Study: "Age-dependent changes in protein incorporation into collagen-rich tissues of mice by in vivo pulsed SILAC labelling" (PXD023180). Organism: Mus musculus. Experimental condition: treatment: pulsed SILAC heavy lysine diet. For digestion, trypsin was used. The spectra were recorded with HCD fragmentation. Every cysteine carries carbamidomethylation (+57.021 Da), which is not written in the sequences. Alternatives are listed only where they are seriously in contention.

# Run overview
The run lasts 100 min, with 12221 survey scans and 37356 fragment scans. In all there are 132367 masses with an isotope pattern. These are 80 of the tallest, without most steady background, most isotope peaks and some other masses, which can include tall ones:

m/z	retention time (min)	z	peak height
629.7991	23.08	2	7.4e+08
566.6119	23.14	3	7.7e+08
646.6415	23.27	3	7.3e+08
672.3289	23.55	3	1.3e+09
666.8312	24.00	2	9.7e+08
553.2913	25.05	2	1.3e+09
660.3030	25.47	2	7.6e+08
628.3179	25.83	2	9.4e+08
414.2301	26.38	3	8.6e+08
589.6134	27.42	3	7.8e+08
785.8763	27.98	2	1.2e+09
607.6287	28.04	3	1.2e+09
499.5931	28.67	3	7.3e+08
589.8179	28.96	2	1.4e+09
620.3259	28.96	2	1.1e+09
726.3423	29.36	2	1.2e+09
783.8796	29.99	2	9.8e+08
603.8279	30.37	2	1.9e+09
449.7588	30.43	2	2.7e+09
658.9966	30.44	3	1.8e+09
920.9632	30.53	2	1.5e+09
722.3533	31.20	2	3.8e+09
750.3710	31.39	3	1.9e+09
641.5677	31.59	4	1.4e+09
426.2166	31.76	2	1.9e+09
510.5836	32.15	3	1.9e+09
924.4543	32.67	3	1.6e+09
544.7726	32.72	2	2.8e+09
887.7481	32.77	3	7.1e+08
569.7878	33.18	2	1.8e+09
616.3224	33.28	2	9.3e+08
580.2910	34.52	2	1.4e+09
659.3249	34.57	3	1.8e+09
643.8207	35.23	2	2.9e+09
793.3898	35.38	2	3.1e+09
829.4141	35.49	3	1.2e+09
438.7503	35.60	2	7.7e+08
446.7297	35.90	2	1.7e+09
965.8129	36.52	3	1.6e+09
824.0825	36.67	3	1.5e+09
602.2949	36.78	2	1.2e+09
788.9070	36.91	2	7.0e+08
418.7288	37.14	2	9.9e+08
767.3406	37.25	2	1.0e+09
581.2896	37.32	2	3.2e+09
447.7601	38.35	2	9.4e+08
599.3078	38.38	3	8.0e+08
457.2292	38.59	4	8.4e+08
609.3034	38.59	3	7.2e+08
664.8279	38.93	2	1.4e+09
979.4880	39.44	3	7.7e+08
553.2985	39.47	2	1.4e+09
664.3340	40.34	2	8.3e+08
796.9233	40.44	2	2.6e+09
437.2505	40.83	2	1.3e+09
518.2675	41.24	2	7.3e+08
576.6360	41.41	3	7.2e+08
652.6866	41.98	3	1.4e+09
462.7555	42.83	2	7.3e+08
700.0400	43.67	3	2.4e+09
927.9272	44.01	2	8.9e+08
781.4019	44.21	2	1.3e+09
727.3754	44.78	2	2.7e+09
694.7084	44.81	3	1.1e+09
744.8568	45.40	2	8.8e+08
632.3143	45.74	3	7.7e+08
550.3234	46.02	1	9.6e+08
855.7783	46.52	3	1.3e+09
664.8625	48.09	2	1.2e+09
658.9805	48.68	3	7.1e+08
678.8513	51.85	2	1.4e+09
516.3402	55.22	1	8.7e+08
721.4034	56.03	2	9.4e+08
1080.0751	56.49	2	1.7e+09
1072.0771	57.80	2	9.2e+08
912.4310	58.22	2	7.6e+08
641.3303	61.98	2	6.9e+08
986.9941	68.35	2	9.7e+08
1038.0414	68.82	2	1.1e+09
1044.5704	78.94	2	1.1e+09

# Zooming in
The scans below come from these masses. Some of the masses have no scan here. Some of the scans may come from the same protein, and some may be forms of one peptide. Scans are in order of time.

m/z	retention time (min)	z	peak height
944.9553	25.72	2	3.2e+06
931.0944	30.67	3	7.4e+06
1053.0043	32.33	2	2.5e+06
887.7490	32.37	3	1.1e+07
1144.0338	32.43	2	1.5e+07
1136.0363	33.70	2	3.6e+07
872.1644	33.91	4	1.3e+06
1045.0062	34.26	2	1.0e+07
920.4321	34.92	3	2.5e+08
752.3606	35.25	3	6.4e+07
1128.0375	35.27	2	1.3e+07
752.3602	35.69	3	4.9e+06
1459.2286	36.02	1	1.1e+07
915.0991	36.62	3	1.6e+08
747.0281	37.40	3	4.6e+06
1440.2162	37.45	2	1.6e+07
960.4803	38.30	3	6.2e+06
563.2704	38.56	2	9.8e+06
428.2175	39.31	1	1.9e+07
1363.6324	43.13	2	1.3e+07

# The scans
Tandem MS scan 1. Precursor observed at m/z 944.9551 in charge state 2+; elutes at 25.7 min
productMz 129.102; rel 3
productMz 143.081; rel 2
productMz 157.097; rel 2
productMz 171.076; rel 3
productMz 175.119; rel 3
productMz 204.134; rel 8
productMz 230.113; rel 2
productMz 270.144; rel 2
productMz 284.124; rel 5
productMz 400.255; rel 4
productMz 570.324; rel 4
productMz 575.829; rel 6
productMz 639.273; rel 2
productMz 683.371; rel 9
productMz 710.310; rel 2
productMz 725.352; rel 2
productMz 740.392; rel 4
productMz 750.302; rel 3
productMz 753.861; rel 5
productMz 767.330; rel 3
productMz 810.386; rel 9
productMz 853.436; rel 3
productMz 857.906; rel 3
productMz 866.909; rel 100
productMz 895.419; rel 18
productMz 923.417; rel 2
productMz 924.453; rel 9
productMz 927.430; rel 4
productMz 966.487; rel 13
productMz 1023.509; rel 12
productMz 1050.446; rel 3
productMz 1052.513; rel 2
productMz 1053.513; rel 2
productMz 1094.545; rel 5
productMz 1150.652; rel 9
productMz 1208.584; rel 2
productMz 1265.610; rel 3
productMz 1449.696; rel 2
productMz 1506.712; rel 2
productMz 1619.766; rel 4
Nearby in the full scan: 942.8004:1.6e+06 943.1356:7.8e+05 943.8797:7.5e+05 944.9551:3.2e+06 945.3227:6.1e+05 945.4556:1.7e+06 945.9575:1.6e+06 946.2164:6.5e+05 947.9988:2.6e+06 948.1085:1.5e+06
Peak identities: 129.10 -> a(2); 143.08 -> int GP[Oxidation]-CO; 157.10 -> b(2); 171.08 -> int GP[Oxidation]; 204.13 -> y(2); 270.14 -> b(3); 284.12 -> int GP[Oxidation]P[Oxidation]; 400.26 -> y(4); 570.32 -> y(6); 683.37 -> y(7); 725.35 -> y(16)++; 740.39 -> y(8); 753.86 -> y(17)++; 810.39 -> y(18)++; 853.44 -> y(9); 857.91 -> y(19)-H2O++; 866.91 -> y(19)++; 895.42 -> y(20)++; 923.42 -> b(11); 966.49 -> y(10); 1023.51 -> y(11); 1094.55 -> y(12); 1208.58 -> y(13); 1265.61 -> y(14); 1449.70 -> y(16); 1506.71 -> y(17); 1619.77 -> y(18)
Rank 1: VGP[Oxidation]P[Oxidation]GPSGNAGP[Oxidation]P[Oxidation]GP[Oxidation]P[Oxidation]GPVGK, 0.75
Protein: Collagen alpha-1(I) chain (Col1a1, P11087), if the peptide is right

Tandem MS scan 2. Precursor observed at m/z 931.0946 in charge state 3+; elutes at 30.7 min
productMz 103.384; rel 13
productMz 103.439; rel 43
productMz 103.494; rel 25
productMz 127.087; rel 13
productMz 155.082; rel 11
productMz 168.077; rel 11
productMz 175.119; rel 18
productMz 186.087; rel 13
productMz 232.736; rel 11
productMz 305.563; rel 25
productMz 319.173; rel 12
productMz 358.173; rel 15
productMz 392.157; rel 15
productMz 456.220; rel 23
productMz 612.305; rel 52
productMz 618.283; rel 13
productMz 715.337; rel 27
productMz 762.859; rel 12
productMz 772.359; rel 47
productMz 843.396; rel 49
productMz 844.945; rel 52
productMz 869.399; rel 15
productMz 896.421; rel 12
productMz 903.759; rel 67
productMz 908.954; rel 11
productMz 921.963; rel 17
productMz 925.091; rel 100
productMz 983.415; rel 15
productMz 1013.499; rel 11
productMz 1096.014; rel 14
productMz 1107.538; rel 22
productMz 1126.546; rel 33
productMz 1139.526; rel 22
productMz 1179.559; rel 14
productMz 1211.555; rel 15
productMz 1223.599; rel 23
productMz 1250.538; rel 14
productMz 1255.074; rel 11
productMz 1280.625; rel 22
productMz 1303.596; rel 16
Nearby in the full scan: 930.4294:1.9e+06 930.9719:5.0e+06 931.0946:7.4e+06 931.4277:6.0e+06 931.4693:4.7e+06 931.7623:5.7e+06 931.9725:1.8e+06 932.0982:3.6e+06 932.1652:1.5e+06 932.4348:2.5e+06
Peak identities: 127.09 -> int GP-CO; 155.08 -> int GP; 168.08 -> b(2)-H2O; 175.12 -> y(1); 186.09 -> b(2); 319.17 -> y(3); 358.17 -> y(7)++; 612.31 -> y(13)++; 618.28 -> y(6); 715.34 -> y(7); 762.86 -> y(16)++; 772.36 -> y(8); 843.40 -> y(9); 869.40 -> y(28)+++; 896.42 -> y(19)++; 925.09 -> p-H2O+++; 983.42 -> b(11)-NH3; 1013.50 -> y(11); 1096.01 -> y(23)++; 1126.55 -> y(12); 1139.53 -> y(24)++; 1211.56 -> y(26)++; 1223.60 -> y(13); 1250.54 -> b(14)-NH3; 1255.07 -> y(27)++; 1280.63 -> y(14); 1303.60 -> y(28)++
Rank 1: QGPSGSSGERGPP[Oxidation]GP[Oxidation]MGPP[Oxidation]GLAGPP[Oxidation]GESGR, 0.45; QGPSGSSGERGPP[Oxidation]GPM[Oxidation]GPP[Oxidation]GLAGPP[Oxidation]GESGR, 0.25
The peaks do not settle the modification site.
Protein: Collagen alpha-1(I) chain (Col1a1, P11087), if the peptide is right

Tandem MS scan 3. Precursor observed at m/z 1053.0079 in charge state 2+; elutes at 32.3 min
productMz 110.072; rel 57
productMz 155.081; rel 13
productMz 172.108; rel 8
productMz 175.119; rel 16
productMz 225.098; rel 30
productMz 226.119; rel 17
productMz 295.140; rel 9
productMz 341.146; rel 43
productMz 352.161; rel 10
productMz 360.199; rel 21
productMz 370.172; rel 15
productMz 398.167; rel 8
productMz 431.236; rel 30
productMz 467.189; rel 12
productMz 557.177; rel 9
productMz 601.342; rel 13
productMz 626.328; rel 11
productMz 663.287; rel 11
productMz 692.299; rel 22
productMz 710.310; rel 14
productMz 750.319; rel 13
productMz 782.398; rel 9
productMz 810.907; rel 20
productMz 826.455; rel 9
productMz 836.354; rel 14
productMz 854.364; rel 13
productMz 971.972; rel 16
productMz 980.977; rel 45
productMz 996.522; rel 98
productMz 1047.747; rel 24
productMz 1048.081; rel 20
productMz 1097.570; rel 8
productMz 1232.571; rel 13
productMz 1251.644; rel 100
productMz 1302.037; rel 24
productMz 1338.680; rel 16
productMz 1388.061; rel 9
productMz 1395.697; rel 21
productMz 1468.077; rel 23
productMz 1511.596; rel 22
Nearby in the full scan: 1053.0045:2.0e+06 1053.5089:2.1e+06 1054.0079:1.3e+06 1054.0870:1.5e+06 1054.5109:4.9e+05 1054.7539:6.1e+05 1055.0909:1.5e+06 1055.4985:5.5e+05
Peak identities: 155.08 -> int PG; 175.12 -> y(1); 226.12 -> int PQ; 341.15 -> int PGAD; 352.16 -> b(5)-H2O; 360.20 -> y(3); 370.17 -> b(5); 398.17 -> int PGADG; 431.24 -> y(4); 467.19 -> b(6)-H2O; 601.34 -> y(6); 626.33 -> y(13)++; 692.30 -> b(9)-H2O; 710.31 -> b(9); 782.40 -> y(17)++; 810.91 -> y(18)++; 826.46 -> y(8); 836.35 -> b(11)-H2O; 854.36 -> b(11); 971.97 -> y(22)-H2O++; 980.98 -> y(22)++; 996.52 -> y(10); 1097.57 -> y(11); 1251.64 -> y(13); 1338.68 -> y(14); 1395.70 -> y(15)
Rank 1: GSPGADGPAGSPGTP[Oxidation]GPQGIAGQR, 0.75
Protein: Collagen alpha-1(I) chain (Col1a1, P11087), if the peptide is right

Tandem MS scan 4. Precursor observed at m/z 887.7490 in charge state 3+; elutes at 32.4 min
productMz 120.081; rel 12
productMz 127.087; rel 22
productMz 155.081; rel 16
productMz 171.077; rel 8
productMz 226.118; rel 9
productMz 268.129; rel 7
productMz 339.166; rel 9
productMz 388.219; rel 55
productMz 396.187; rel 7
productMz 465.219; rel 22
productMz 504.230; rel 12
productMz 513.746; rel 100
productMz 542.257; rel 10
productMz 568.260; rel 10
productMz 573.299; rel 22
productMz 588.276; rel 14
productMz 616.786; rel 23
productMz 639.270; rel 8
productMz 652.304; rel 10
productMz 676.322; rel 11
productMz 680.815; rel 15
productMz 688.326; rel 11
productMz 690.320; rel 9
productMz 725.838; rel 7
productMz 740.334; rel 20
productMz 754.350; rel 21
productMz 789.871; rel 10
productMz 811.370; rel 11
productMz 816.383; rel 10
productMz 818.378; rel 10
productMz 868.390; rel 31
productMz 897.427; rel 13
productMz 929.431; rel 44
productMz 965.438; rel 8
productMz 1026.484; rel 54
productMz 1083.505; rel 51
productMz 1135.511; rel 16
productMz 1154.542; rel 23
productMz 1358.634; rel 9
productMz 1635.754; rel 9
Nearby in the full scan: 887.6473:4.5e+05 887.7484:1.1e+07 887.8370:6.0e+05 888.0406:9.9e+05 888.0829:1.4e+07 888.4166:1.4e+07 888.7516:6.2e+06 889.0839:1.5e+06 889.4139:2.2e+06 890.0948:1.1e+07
Peak identities: 120.08 -> immonium F; 127.09 -> int PG-CO; 155.08 -> int PG; 171.08 -> int P[Oxidation]G; 226.12 -> b(3); 268.13 -> int GPP[Oxidation]; 339.17 -> int AGPP[Oxidation]; 388.22 -> y(4); 396.19 -> int P[Oxidation]GPAG; 465.22 -> y(10)++; 513.75 -> y(11)++; 542.26 -> y(12)++; 568.26 -> b(13)++; 573.30 -> y(6); 616.79 -> b(14)++; 652.30 -> b(15)++; 680.82 -> b(16)++; 688.33 -> y(7); 740.33 -> b(8); 754.35 -> b(17)++; 789.87 -> b(18)++; 811.37 -> b(9); 816.38 -> y(9); 818.38 -> b(19)++; 868.39 -> b(10); 897.43 -> y(20)++; 929.43 -> y(10); 965.44 -> b(11); 1026.48 -> y(11); 1083.51 -> y(12); 1135.51 -> b(13); 1154.54 -> y(13); 1358.63 -> y(15); 1635.75 -> b(19)
Rank 1: GAPGDRGEAGPP[Oxidation]GPAGFAGPP[Oxidation]GADGQP[Oxidation]GAK, 0.70
Protein: Collagen alpha-1(I) chain (Col1a1, P11087), if the peptide is right

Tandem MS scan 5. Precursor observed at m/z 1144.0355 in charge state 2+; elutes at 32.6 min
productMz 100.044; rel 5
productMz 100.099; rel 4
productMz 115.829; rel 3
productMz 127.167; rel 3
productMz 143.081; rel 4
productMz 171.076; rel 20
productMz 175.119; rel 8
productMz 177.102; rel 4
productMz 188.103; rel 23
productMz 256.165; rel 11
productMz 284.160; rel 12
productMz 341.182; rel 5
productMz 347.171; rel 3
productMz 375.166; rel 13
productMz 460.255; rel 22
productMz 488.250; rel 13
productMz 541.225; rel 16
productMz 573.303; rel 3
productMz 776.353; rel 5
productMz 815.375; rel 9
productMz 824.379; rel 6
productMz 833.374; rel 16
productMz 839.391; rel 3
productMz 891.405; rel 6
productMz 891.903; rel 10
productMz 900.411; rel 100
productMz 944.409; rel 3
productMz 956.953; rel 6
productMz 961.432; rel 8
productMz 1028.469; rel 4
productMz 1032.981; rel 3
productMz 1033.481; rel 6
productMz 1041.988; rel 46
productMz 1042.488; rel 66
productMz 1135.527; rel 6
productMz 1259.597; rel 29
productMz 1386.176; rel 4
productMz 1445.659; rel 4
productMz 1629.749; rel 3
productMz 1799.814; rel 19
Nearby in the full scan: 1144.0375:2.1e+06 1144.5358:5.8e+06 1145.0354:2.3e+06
Peak identities: 143.08 -> int P[Oxidation]G-CO; 171.08 -> int P[Oxidation]G; 175.12 -> y(1); 177.10 -> a(2); 284.16 -> int P[Oxidation]GL; 341.18 -> int GLP[Oxidation]G; 347.17 -> a(4); 375.17 -> b(4); 460.26 -> a(5); 488.25 -> b(5); 541.23 -> int P[Oxidation]GPSGE; 776.35 -> y(8); 815.38 -> y(17)++; 833.37 -> y(9); 839.39 -> b(18)-H2O++; 891.41 -> y(19)-H2O++; 891.90 -> y(19)-NH3++; 900.41 -> y(19)++; 944.41 -> y(10)-NH3; 956.95 -> y(20)++; 961.43 -> y(10); 1028.47 -> b(11); 1032.98 -> y(22)-H2O++; 1033.48 -> y(22)-NH3++; 1041.99 -> y(22)++; 1042.49 -> y(22)++ iso1; 1135.53 -> p-NH3++; 1259.60 -> y(13); 1445.66 -> y(15); 1629.75 -> y(17); 1799.81 -> y(19)
Rank 1: GFP[Oxidation]GLP[Oxidation]GPSGEP[Oxidation]GKQGPSGSSGER, 0.40
Protein: Collagen alpha-1(I) chain (Col1a1, P11087), if the peptide is right

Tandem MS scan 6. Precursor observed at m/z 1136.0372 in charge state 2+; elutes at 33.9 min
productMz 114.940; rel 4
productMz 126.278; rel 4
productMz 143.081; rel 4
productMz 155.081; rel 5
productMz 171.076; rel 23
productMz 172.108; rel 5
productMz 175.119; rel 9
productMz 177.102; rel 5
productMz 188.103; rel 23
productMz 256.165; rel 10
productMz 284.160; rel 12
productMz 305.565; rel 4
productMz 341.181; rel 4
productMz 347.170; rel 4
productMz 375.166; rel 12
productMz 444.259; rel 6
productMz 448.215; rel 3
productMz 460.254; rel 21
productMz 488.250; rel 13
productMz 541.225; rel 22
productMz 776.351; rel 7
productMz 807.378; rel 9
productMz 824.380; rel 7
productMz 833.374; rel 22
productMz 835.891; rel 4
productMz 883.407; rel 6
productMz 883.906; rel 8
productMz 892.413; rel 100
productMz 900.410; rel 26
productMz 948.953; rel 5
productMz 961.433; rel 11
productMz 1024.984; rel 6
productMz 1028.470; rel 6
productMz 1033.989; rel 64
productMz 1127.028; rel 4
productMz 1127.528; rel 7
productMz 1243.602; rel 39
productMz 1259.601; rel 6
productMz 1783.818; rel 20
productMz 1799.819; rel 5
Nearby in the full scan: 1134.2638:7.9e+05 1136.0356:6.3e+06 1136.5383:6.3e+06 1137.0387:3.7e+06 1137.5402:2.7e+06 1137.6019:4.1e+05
Peak identities: 143.08 -> int P[Oxidation]G-CO; 155.08 -> int GP; 171.08 -> int P[Oxidation]G; 175.12 -> y(1); 177.10 -> a(2); 284.16 -> int P[Oxidation]GL; 341.18 -> int GLP[Oxidation]G; 347.17 -> a(4); 375.17 -> b(4); 448.22 -> y(4); 460.25 -> a(5); 488.25 -> b(5); 541.23 -> int P[Oxidation]GPSGE; 776.35 -> y(8); 807.38 -> y(17)++; 833.37 -> y(9); 835.89 -> y(18)++; 883.41 -> y(19)-H2O++; 883.91 -> y(19)-NH3++; 892.41 -> y(19)++; 948.95 -> y(20)++; 961.43 -> y(10); 1024.98 -> y(22)-H2O++; 1028.47 -> b(11); 1033.99 -> y(22)++; 1127.03 -> p-H2O++; 1127.53 -> p-NH3++; 1243.60 -> y(13); 1783.82 -> y(19)
Rank 1: GFP[Oxidation]GLP[Oxidation]GPSGEPGKQGPSGSSGER, 0.40
Protein: Collagen alpha-1(I) chain (Col1a1, P11087), if the peptide is right

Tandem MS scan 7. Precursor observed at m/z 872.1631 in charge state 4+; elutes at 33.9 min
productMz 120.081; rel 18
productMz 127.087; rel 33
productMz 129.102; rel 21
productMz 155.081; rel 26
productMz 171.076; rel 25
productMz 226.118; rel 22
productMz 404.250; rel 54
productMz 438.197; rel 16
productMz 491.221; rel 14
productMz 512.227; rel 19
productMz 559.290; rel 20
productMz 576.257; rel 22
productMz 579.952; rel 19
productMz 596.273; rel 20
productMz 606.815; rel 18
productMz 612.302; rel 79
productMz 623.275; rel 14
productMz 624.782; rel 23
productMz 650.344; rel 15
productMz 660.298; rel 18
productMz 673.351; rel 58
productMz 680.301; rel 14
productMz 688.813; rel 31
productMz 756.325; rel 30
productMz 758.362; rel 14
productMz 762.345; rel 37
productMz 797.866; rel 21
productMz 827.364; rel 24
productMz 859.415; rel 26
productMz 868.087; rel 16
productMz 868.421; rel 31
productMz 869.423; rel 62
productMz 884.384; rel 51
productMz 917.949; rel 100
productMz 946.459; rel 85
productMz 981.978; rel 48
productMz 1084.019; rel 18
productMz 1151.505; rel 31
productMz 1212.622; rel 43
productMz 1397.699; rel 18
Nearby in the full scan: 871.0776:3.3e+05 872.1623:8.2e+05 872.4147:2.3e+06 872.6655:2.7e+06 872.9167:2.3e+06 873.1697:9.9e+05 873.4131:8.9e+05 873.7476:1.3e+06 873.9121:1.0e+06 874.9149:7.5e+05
Peak identities: 120.08 -> immonium F; 127.09 -> int GP-CO; 129.10 -> y(1)-H2O; 155.08 -> int GP; 171.08 -> int P[Oxidation]G; 226.12 -> int QP; 404.25 -> y(4); 438.20 -> int PPGAD; 491.22 -> b(11)++; 576.26 -> b(13)++; 579.95 -> y(19)+++; 606.82 -> y(13)++; 612.30 -> y(20)+++; 624.78 -> b(14)++; 660.30 -> b(15)++; 673.35 -> y(7); 680.30 -> b(16)-NH3++; 688.81 -> b(16)++; 756.33 -> b(8); 762.35 -> b(17)++; 797.87 -> b(18)++; 827.36 -> b(9); 859.42 -> y(9); 868.09 -> y(29)+++; 868.42 -> y(29)+++ iso1; 869.42 -> y(19)++; 884.38 -> b(10); 917.95 -> y(20)++; 946.46 -> y(21)++; 981.98 -> y(22)++; 1084.02 -> y(24)++; 1151.51 -> b(13); 1212.62 -> y(13); 1397.70 -> y(15)
Rank 1: GAP[Oxidation]GDRGEAGPP[Oxidation]GPAGFAGPPGADGQPGAKGEPGDTGVK, 0.35
Protein: Collagen alpha-1(I) chain (Col1a1, P11087), if the peptide is right

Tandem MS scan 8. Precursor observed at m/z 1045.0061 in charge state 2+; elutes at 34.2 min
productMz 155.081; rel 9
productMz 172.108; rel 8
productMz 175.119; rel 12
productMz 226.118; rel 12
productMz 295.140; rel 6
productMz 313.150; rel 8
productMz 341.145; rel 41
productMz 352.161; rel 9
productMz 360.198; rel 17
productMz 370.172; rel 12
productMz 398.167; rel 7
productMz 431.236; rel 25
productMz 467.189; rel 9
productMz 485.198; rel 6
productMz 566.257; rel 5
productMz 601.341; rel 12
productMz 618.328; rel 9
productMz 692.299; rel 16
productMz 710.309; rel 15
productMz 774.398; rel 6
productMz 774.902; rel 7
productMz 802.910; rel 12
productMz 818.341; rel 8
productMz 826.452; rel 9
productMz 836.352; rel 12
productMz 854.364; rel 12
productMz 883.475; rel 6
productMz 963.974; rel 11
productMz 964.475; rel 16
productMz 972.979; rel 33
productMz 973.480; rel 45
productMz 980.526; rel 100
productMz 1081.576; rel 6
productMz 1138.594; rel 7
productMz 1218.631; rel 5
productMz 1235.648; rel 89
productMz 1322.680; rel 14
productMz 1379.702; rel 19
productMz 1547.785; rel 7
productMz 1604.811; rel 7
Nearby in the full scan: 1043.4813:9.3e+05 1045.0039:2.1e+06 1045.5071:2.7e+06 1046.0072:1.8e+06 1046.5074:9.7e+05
Peak identities: 155.08 -> int PG; 175.12 -> y(1); 226.12 -> int PQ; 313.15 -> int SPGA; 341.15 -> int PGAD; 352.16 -> b(5)-H2O; 360.20 -> y(3); 370.17 -> b(5); 398.17 -> int PGADG; 431.24 -> y(4); 467.19 -> b(6)-H2O; 485.20 -> b(6); 601.34 -> y(6); 618.33 -> y(13)++; 692.30 -> b(9)-H2O; 710.31 -> b(9); 774.40 -> y(17)++; 774.90 -> y(17)++ iso1; 802.91 -> y(18)++; 826.45 -> y(8); 836.35 -> b(11)-H2O; 854.36 -> b(11); 883.48 -> y(9); 963.97 -> y(22)-H2O++; 964.48 -> y(22)-H2O++ iso1; 972.98 -> y(22)++; 973.48 -> y(22)++ iso1; 980.53 -> y(10); 1081.58 -> y(11); 1138.59 -> y(12); 1218.63 -> y(13)-NH3; 1235.65 -> y(13); 1322.68 -> y(14); 1379.70 -> y(15); 1547.79 -> y(17); 1604.81 -> y(18)
Rank 1: GSPGADGPAGSPGTPGPQGIAGQR, 0.99
Protein: Collagen alpha-1(I) chain (Col1a1, P11087)

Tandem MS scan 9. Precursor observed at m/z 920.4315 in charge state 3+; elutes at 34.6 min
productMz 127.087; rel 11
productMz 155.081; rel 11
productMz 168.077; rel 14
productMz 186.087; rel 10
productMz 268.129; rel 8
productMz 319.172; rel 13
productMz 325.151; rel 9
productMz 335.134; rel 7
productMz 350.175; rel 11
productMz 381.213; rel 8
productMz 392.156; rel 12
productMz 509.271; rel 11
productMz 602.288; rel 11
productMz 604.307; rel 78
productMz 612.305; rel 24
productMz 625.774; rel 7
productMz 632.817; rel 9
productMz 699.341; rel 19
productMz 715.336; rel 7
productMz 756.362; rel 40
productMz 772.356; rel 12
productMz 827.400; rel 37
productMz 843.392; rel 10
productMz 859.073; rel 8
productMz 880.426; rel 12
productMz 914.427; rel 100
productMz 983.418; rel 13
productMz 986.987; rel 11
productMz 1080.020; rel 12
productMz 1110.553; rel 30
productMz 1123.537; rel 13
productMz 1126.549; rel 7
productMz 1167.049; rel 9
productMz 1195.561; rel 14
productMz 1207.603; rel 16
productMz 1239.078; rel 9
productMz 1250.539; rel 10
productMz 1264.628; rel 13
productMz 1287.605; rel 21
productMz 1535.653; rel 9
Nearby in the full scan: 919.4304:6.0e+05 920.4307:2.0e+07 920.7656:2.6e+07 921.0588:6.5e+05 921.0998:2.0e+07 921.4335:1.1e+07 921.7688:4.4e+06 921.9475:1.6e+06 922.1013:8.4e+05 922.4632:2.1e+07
Peak identities: 127.09 -> int GP-CO; 155.08 -> int GP; 168.08 -> b(2)-H2O; 186.09 -> b(2); 268.13 -> int GPP[Oxidation]; 319.17 -> y(3); 325.15 -> int GPP[Oxidation]G; 350.18 -> y(7)++; 381.21 -> int PP[Oxidation]GL; 509.27 -> int PP[Oxidation]GLAG; 602.29 -> y(6); 604.31 -> y(13)++; 625.77 -> b(14)-NH3++; 632.82 -> y(14)++; 699.34 -> y(7); 756.36 -> y(8); 827.40 -> y(9); 880.43 -> y(19)++; 914.43 -> p-H2O+++; 983.42 -> b(11)-NH3; 986.99 -> y(21)++; 1080.02 -> y(23)++; 1110.55 -> y(12); 1123.54 -> y(24)++; 1167.05 -> y(25)++; 1195.56 -> y(26)++; 1207.60 -> y(13); 1239.08 -> y(27)++; 1250.54 -> b(14)-NH3; 1264.63 -> y(14); 1287.61 -> y(28)++; 1535.65 -> b(17)-NH3
Rank 1: QGPSGSSGERGPP[Oxidation]GPMGPP[Oxidation]GLAGPPGESGR, 0.65
Protein: Collagen alpha-1(I) chain (Col1a1, P11087), if the peptide is right

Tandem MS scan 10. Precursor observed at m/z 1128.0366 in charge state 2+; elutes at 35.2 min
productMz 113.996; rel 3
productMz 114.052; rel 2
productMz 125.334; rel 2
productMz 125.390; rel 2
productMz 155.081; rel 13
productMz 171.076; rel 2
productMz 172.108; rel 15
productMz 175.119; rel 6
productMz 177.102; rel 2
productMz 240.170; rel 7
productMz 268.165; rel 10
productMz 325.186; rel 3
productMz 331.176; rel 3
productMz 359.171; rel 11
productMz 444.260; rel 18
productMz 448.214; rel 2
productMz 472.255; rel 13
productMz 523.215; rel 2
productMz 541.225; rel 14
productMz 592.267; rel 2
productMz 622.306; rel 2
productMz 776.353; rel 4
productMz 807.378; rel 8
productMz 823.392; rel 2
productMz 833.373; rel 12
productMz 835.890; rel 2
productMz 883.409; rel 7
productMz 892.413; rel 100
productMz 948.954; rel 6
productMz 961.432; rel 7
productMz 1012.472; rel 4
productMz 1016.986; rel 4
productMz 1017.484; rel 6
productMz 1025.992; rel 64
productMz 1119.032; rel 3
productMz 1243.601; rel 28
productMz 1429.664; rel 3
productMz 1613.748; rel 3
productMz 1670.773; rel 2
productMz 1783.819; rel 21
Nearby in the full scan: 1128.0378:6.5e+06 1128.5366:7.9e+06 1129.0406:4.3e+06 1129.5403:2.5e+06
Peak identities: 155.08 -> int PG; 171.08 -> int P[Oxidation]G; 175.12 -> y(1); 177.10 -> a(2); 268.17 -> int PGL; 331.18 -> a(4); 359.17 -> b(4); 444.26 -> a(5); 448.21 -> y(4); 472.26 -> b(5); 541.23 -> int P[Oxidation]GPSGE; 592.27 -> y(6); 622.31 -> y(13)++; 776.35 -> y(8); 807.38 -> y(17)++; 833.37 -> y(9); 835.89 -> y(18)++; 883.41 -> y(19)-H2O++; 892.41 -> y(19)++; 948.95 -> y(20)++; 961.43 -> y(10); 1012.47 -> b(11); 1016.99 -> y(22)-H2O++; 1017.48 -> y(22)-NH3++; 1025.99 -> y(22)++; 1119.03 -> p-H2O++; 1243.60 -> y(13); 1429.66 -> y(15); 1613.75 -> y(17); 1670.77 -> y(18); 1783.82 -> y(19)
Rank 1: GFPGLP[Oxidation]GPSGEPGKQGPSGSSGER, 0.90
Protein: Collagen alpha-1(I) chain (Col1a1, P11087)

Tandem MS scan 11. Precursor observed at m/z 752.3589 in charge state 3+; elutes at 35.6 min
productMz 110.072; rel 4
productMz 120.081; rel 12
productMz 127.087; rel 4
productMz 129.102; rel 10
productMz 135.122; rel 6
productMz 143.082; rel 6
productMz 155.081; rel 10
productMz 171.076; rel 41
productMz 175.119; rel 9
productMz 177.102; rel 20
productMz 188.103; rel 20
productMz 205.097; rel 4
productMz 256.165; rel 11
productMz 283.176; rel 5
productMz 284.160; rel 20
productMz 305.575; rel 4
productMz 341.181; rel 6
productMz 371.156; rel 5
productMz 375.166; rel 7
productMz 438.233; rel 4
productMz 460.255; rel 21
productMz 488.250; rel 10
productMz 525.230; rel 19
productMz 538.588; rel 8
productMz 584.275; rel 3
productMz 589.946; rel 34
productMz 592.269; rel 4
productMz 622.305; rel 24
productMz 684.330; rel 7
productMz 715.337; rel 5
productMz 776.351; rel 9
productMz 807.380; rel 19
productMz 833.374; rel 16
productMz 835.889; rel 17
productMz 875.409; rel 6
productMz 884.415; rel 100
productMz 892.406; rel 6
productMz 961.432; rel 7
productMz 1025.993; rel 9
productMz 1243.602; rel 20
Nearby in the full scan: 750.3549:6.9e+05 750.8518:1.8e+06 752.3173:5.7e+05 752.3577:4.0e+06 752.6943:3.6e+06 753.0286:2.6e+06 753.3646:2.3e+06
The same neutral mass as scan 10, at another charge and at about the same time. A modification may sit on another residue here, which would move the fragments between the two sites. Recurring here: that scan's y(8), y(9), y(10), y(13), y(13)++, y(17)++, y(18)++ and y(22)++.
Peak identities: 120.08 -> immonium F; 127.09 -> int PG-CO; 143.08 -> int P[Oxidation]G-CO; 155.08 -> int PG; 171.08 -> int P[Oxidation]G; 175.12 -> y(1); 177.10 -> a(2); 205.10 -> b(2); 283.18 -> int PGK; 284.16 -> int P[Oxidation]GL; 371.16 -> int PSGE; 375.17 -> b(4); 438.23 -> int P[Oxidation]GLPG; 460.26 -> a(5); 488.25 -> b(5); 525.23 -> int PGPSGE; 592.27 -> y(6); 622.31 -> y(13)++; 684.33 -> y(22)+++; 715.34 -> y(15)++; 776.35 -> y(8); 807.38 -> y(17)++; 833.37 -> y(9); 835.89 -> y(18)++; 875.41 -> y(19)-H2O++; 884.42 -> y(19)++; 961.43 -> y(10); 1025.99 -> y(22)++; 1243.60 -> y(13)
Rank 1: GFP[Oxidation]GLPGPSGEPGKQGPSGSSGER, 0.75
Protein: Collagen alpha-1(I) chain (Col1a1, P11087), if the peptide is right

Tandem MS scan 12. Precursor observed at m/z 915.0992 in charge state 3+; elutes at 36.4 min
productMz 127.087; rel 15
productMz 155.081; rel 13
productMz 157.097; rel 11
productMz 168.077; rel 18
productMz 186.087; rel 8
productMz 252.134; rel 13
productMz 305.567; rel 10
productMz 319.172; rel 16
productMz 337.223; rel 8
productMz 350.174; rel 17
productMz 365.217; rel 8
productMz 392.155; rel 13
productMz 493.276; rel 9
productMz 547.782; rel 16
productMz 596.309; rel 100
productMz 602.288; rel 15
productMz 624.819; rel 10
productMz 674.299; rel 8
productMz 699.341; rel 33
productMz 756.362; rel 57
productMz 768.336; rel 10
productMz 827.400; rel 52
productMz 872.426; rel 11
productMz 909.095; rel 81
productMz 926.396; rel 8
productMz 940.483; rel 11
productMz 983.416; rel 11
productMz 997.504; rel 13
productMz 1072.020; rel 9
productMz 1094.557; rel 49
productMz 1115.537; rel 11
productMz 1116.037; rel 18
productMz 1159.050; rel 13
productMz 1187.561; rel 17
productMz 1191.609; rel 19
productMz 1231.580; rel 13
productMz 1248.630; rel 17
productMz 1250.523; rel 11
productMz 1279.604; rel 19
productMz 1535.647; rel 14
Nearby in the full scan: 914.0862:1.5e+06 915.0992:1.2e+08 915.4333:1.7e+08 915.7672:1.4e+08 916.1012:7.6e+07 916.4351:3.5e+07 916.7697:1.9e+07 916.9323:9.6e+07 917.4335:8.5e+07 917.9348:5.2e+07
Peak identities: 127.09 -> int GP-CO; 155.08 -> int GP; 168.08 -> b(2)-H2O; 186.09 -> b(2); 252.13 -> int GPP; 319.17 -> y(3); 350.17 -> y(7)++; 365.22 -> int PPGL; 493.28 -> int PPGLAG; 547.78 -> y(12)++; 596.31 -> y(13)++; 602.29 -> y(6); 624.82 -> y(14)++; 699.34 -> y(7); 756.36 -> y(8); 768.34 -> b(17)-NH3++; 827.40 -> y(9); 872.43 -> y(19)++; 909.10 -> p-H2O+++; 926.40 -> b(10)-NH3; 940.48 -> y(10); 983.42 -> b(11)-NH3; 997.50 -> y(11); 1072.02 -> y(23)++; 1094.56 -> y(12); 1115.54 -> y(24)++; 1116.04 -> y(24)++ iso1; 1159.05 -> y(25)++; 1187.56 -> y(26)++; 1191.61 -> y(13); 1248.63 -> y(14); 1279.60 -> y(28)++; 1535.65 -> b(17)-NH3
Rank 1: QGPSGSSGERGPPGPM[Oxidation]GPPGLAGPPGESGR, 0.70; QGPSGSSGERGPP[Oxidation]GPMGPPGLAGPPGESGR, 0.25
The peaks do not settle the modification site.
Protein: Collagen alpha-1(I) chain (Col1a1, P11087)

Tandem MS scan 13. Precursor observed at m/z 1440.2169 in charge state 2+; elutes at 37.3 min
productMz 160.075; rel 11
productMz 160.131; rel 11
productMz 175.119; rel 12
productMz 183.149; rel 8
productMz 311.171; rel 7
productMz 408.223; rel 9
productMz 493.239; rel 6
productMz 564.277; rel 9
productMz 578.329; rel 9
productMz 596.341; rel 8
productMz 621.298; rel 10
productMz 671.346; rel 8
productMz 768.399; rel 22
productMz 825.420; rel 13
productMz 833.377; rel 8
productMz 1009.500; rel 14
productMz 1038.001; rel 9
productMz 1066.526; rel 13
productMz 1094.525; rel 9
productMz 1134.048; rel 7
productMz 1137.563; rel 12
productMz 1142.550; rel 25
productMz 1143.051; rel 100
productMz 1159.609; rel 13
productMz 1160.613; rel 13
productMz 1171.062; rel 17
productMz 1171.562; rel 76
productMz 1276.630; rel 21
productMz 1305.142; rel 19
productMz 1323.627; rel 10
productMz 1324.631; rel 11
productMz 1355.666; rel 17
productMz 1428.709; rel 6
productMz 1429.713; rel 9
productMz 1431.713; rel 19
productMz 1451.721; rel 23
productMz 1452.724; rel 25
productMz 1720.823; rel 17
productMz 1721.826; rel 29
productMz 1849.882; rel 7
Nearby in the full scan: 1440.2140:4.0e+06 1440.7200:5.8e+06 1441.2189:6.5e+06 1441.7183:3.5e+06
Peak identities: 175.12 -> y(1); 311.17 -> b(4)-H2O; 408.22 -> b(5)-H2O; 493.24 -> int PP[Oxidation]GPAG; 578.33 -> b(7)-H2O; 596.34 -> b(7); 671.35 -> y(7); 768.40 -> y(8); 825.42 -> y(9); 1009.50 -> y(11); 1066.53 -> y(12); 1137.56 -> y(13); 1142.55 -> y(26)++; 1159.61 -> b(14); 1160.61 -> b(14) iso1; 1171.06 -> y(27)++; 1323.63 -> y(15); 1324.63 -> y(15) iso1; 1428.71 -> b(17); 1429.71 -> b(17) iso1; 1431.71 -> p-NH3++; 1451.72 -> y(16); 1452.72 -> y(16) iso1; 1720.82 -> y(19); 1721.83 -> y(19) iso1
Rank 1: GLTGPIGPP[Oxidation]GPAGAPGDKGEAGPSGPP[Oxidation]GPTGAR, 0.30
Protein: Collagen alpha-1(I) chain (Col1a1, P11087), if the peptide is right

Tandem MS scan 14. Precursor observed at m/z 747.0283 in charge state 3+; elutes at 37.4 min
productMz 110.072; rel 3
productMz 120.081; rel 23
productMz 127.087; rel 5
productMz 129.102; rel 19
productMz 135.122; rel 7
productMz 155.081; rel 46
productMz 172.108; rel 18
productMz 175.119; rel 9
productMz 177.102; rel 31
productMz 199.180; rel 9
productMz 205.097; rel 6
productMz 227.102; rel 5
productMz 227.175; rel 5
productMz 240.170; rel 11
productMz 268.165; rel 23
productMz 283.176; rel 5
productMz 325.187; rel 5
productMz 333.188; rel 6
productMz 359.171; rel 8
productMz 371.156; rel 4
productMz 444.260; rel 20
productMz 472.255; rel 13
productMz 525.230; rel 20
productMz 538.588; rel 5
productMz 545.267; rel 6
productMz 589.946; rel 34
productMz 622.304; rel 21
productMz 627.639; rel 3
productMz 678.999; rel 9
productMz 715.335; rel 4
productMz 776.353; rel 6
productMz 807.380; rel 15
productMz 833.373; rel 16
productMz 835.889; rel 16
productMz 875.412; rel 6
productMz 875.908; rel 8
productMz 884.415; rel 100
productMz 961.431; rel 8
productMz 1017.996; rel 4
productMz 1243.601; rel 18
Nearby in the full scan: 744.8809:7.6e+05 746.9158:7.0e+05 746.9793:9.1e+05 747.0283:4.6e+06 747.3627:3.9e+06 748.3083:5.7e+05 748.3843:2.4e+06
Compared with scan 10, this peptide measures about 16.00 Da lighter. Recurring here: scan 10's y(1), y(8), y(9), y(10), y(13), y(13)++, y(17)++ and y(18)++. Shifted by that mass, divided by the ion's charge: scan 10's y(19)++ to 884.42, y(22)++ to 1018.00.
Peak identities: 120.08 -> immonium F; 127.09 -> int PG-CO; 155.08 -> int PG; 175.12 -> y(1); 177.10 -> a(2); 205.10 -> b(2); 227.10 -> int EP; 268.17 -> int PGL; 283.18 -> int PGK; 325.19 -> int GLPG; 359.17 -> b(4); 371.16 -> int PSGE; 444.26 -> a(5); 472.26 -> b(5); 525.23 -> int PGPSGE; 545.27 -> y(11)++; 622.30 -> y(13)++; 679.00 -> y(22)+++; 715.34 -> y(15)++; 776.35 -> y(8); 807.38 -> y(17)++; 833.37 -> y(9); 835.89 -> y(18)++; 875.41 -> y(19)-H2O++; 875.91 -> y(19)-NH3++; 884.42 -> y(19)++; 961.43 -> y(10); 1018.00 -> y(22)++; 1243.60 -> y(13)
Rank 1: GFPGLPGPSGEPGKQGPSGSSGER, 0.99
Protein: Collagen alpha-1(I) chain (Col1a1, P11087)

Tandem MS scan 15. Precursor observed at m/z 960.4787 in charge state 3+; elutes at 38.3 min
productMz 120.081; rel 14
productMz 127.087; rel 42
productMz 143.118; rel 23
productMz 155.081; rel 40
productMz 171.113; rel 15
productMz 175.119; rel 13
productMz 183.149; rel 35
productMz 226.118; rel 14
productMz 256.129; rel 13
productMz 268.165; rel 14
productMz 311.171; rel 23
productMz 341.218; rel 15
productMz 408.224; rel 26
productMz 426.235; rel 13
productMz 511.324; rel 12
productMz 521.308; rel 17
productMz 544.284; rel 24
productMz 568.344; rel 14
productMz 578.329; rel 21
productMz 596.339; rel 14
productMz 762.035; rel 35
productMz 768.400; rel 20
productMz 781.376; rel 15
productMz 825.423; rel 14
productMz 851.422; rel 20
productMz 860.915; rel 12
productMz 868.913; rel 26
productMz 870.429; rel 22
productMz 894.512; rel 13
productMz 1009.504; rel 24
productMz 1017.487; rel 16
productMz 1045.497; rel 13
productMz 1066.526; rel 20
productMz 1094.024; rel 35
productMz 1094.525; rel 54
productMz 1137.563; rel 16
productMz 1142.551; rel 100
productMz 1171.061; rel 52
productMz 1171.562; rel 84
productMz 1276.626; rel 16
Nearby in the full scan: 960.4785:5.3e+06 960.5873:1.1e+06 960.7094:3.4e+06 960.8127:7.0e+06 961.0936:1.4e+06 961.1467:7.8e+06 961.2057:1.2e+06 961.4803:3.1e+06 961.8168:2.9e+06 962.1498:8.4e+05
Peak identities: 127.09 -> int GP-CO; 143.12 -> a(2); 155.08 -> int GP; 171.11 -> b(2); 175.12 -> y(1); 226.12 -> int GPA; 256.13 -> int TGP; 268.17 -> int GPI; 311.17 -> b(4)-H2O; 408.22 -> b(5)-H2O; 426.24 -> b(5); 521.31 -> b(6)-H2O; 568.34 -> a(7); 578.33 -> b(7)-H2O; 596.34 -> b(7); 768.40 -> y(8); 825.42 -> y(9); 868.91 -> y(19)++; 1009.50 -> y(11); 1045.50 -> y(24)++; 1066.53 -> y(12); 1094.02 -> y(25)++; 1094.53 -> y(25)++ iso1; 1137.56 -> y(13); 1142.55 -> y(26)++; 1171.06 -> y(27)++; 1171.56 -> y(27)++ iso1
Rank 1: GLTGPIGPPGPAGAP[Oxidation]GDKGEAGPSGPP[Oxidation]GPTGAR, 0.25
Protein: Collagen alpha-1(I) chain (Col1a1, P11087), if the peptide is right

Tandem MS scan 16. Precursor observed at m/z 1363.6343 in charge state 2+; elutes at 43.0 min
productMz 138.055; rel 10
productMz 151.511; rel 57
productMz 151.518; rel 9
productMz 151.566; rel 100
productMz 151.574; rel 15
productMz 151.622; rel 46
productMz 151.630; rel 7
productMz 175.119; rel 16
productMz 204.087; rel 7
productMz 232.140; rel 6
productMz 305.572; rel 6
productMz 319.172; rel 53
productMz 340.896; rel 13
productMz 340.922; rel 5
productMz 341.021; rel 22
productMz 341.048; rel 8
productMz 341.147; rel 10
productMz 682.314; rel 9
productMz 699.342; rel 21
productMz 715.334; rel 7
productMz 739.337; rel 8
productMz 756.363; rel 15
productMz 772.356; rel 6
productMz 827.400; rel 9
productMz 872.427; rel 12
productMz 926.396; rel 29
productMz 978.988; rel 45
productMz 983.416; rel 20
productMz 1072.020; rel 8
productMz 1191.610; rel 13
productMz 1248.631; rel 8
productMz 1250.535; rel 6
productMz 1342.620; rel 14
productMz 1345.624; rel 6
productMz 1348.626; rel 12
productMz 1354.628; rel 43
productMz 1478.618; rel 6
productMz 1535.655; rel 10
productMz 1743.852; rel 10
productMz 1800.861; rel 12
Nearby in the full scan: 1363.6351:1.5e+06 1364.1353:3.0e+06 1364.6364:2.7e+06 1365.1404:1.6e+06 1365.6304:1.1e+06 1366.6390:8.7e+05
Peak identities: 175.12 -> y(1); 232.14 -> y(2); 319.17 -> y(3); 682.31 -> y(7)-NH3; 699.34 -> y(7); 739.34 -> y(8)-NH3; 756.36 -> y(8); 827.40 -> y(9); 872.43 -> y(19)++; 926.40 -> b(10); 978.99 -> y(21)++; 983.42 -> b(11); 1072.02 -> y(23)++; 1191.61 -> y(13); 1248.63 -> y(14); 1354.63 -> p-H2O++; 1535.66 -> b(17); 1743.85 -> y(19); 1800.86 -> y(20)
Rank 1: [Gln->pyro-Glu]-QGPSGSSGERGPPGPM[Oxidation]GPPGLAGPPGESGR, 0.60; [Gln->pyro-Glu]-QGPSGSSGERGPP[Oxidation]GPMGPPGLAGPPGESGR, 0.25
The peaks do not settle the modification site.
Protein: Collagen alpha-1(I) chain (Col1a1, P11087)

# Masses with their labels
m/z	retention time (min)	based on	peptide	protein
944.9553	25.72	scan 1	VGP[Oxidation]P[Oxidation]GPSGNAGP[Oxidation]P[Oxidation]GP[Oxidation]P[Oxidation]GPVGK (uncertain)	Col1a1, if the peptide is right
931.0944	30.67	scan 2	QGPSGSSGERGPP[Oxidation]GP[Oxidation]MGPP[Oxidation]GLAGPP[Oxidation]GESGR (only a guess)	Col1a1, if the peptide is right
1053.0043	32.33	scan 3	GSPGADGPAGSPGTP[Oxidation]GPQGIAGQR (uncertain)	Col1a1, if the peptide is right
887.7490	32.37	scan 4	GAPGDRGEAGPP[Oxidation]GPAGFAGPP[Oxidation]GADGQP[Oxidation]GAK (uncertain)	Col1a1, if the peptide is right
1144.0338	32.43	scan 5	GFP[Oxidation]GLP[Oxidation]GPSGEP[Oxidation]GKQGPSGSSGER (only a guess)	Col1a1, if the peptide is right
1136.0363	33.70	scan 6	GFP[Oxidation]GLP[Oxidation]GPSGEPGKQGPSGSSGER (only a guess)	Col1a1, if the peptide is right
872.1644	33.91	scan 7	GAP[Oxidation]GDRGEAGPP[Oxidation]GPAGFAGPPGADGQPGAKGEPGDTGVK (only a guess)	Col1a1, if the peptide is right
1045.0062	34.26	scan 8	GSPGADGPAGSPGTPGPQGIAGQR	Col1a1
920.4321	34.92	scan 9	QGPSGSSGERGPP[Oxidation]GPMGPP[Oxidation]GLAGPPGESGR (uncertain)	Col1a1, if the peptide is right
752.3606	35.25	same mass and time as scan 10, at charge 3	GFPGLP[Oxidation]GPSGEPGKQGPSGSSGER	Col1a1
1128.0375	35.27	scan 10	GFPGLP[Oxidation]GPSGEPGKQGPSGSSGER	Col1a1
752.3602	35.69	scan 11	GFP[Oxidation]GLPGPSGEPGKQGPSGSSGER (uncertain)	Col1a1, if the peptide is right
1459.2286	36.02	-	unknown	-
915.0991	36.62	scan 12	QGPSGSSGERGPPGPM[Oxidation]GPPGLAGPPGESGR (site uncertain)	Col1a1
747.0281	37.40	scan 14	GFPGLPGPSGEPGKQGPSGSSGER	Col1a1
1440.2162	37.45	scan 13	GLTGPIGPP[Oxidation]GPAGAPGDKGEAGPSGPP[Oxidation]GPTGAR (only a guess)	Col1a1, if the peptide is right
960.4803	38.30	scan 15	GLTGPIGPPGPAGAP[Oxidation]GDKGEAGPSGPP[Oxidation]GPTGAR (only a guess)	Col1a1, if the peptide is right
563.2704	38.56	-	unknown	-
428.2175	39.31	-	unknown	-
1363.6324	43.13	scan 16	[Gln->pyro-Glu]-QGPSGSSGERGPPGPM[Oxidation]GPPGLAGPPGESGR (site uncertain)	Col1a1

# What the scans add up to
- Scans 8, 10, 12, 14 and 16: 3 peptides of Collagen alpha-1(I) chain (Col1a1, P11087). These scans cover residues 924-947 and 960-1003 of its 1453 residues. Scans 1, 2, 3, 4, 5, 6, 7, 9, 11, 13 and 15 may belong here too.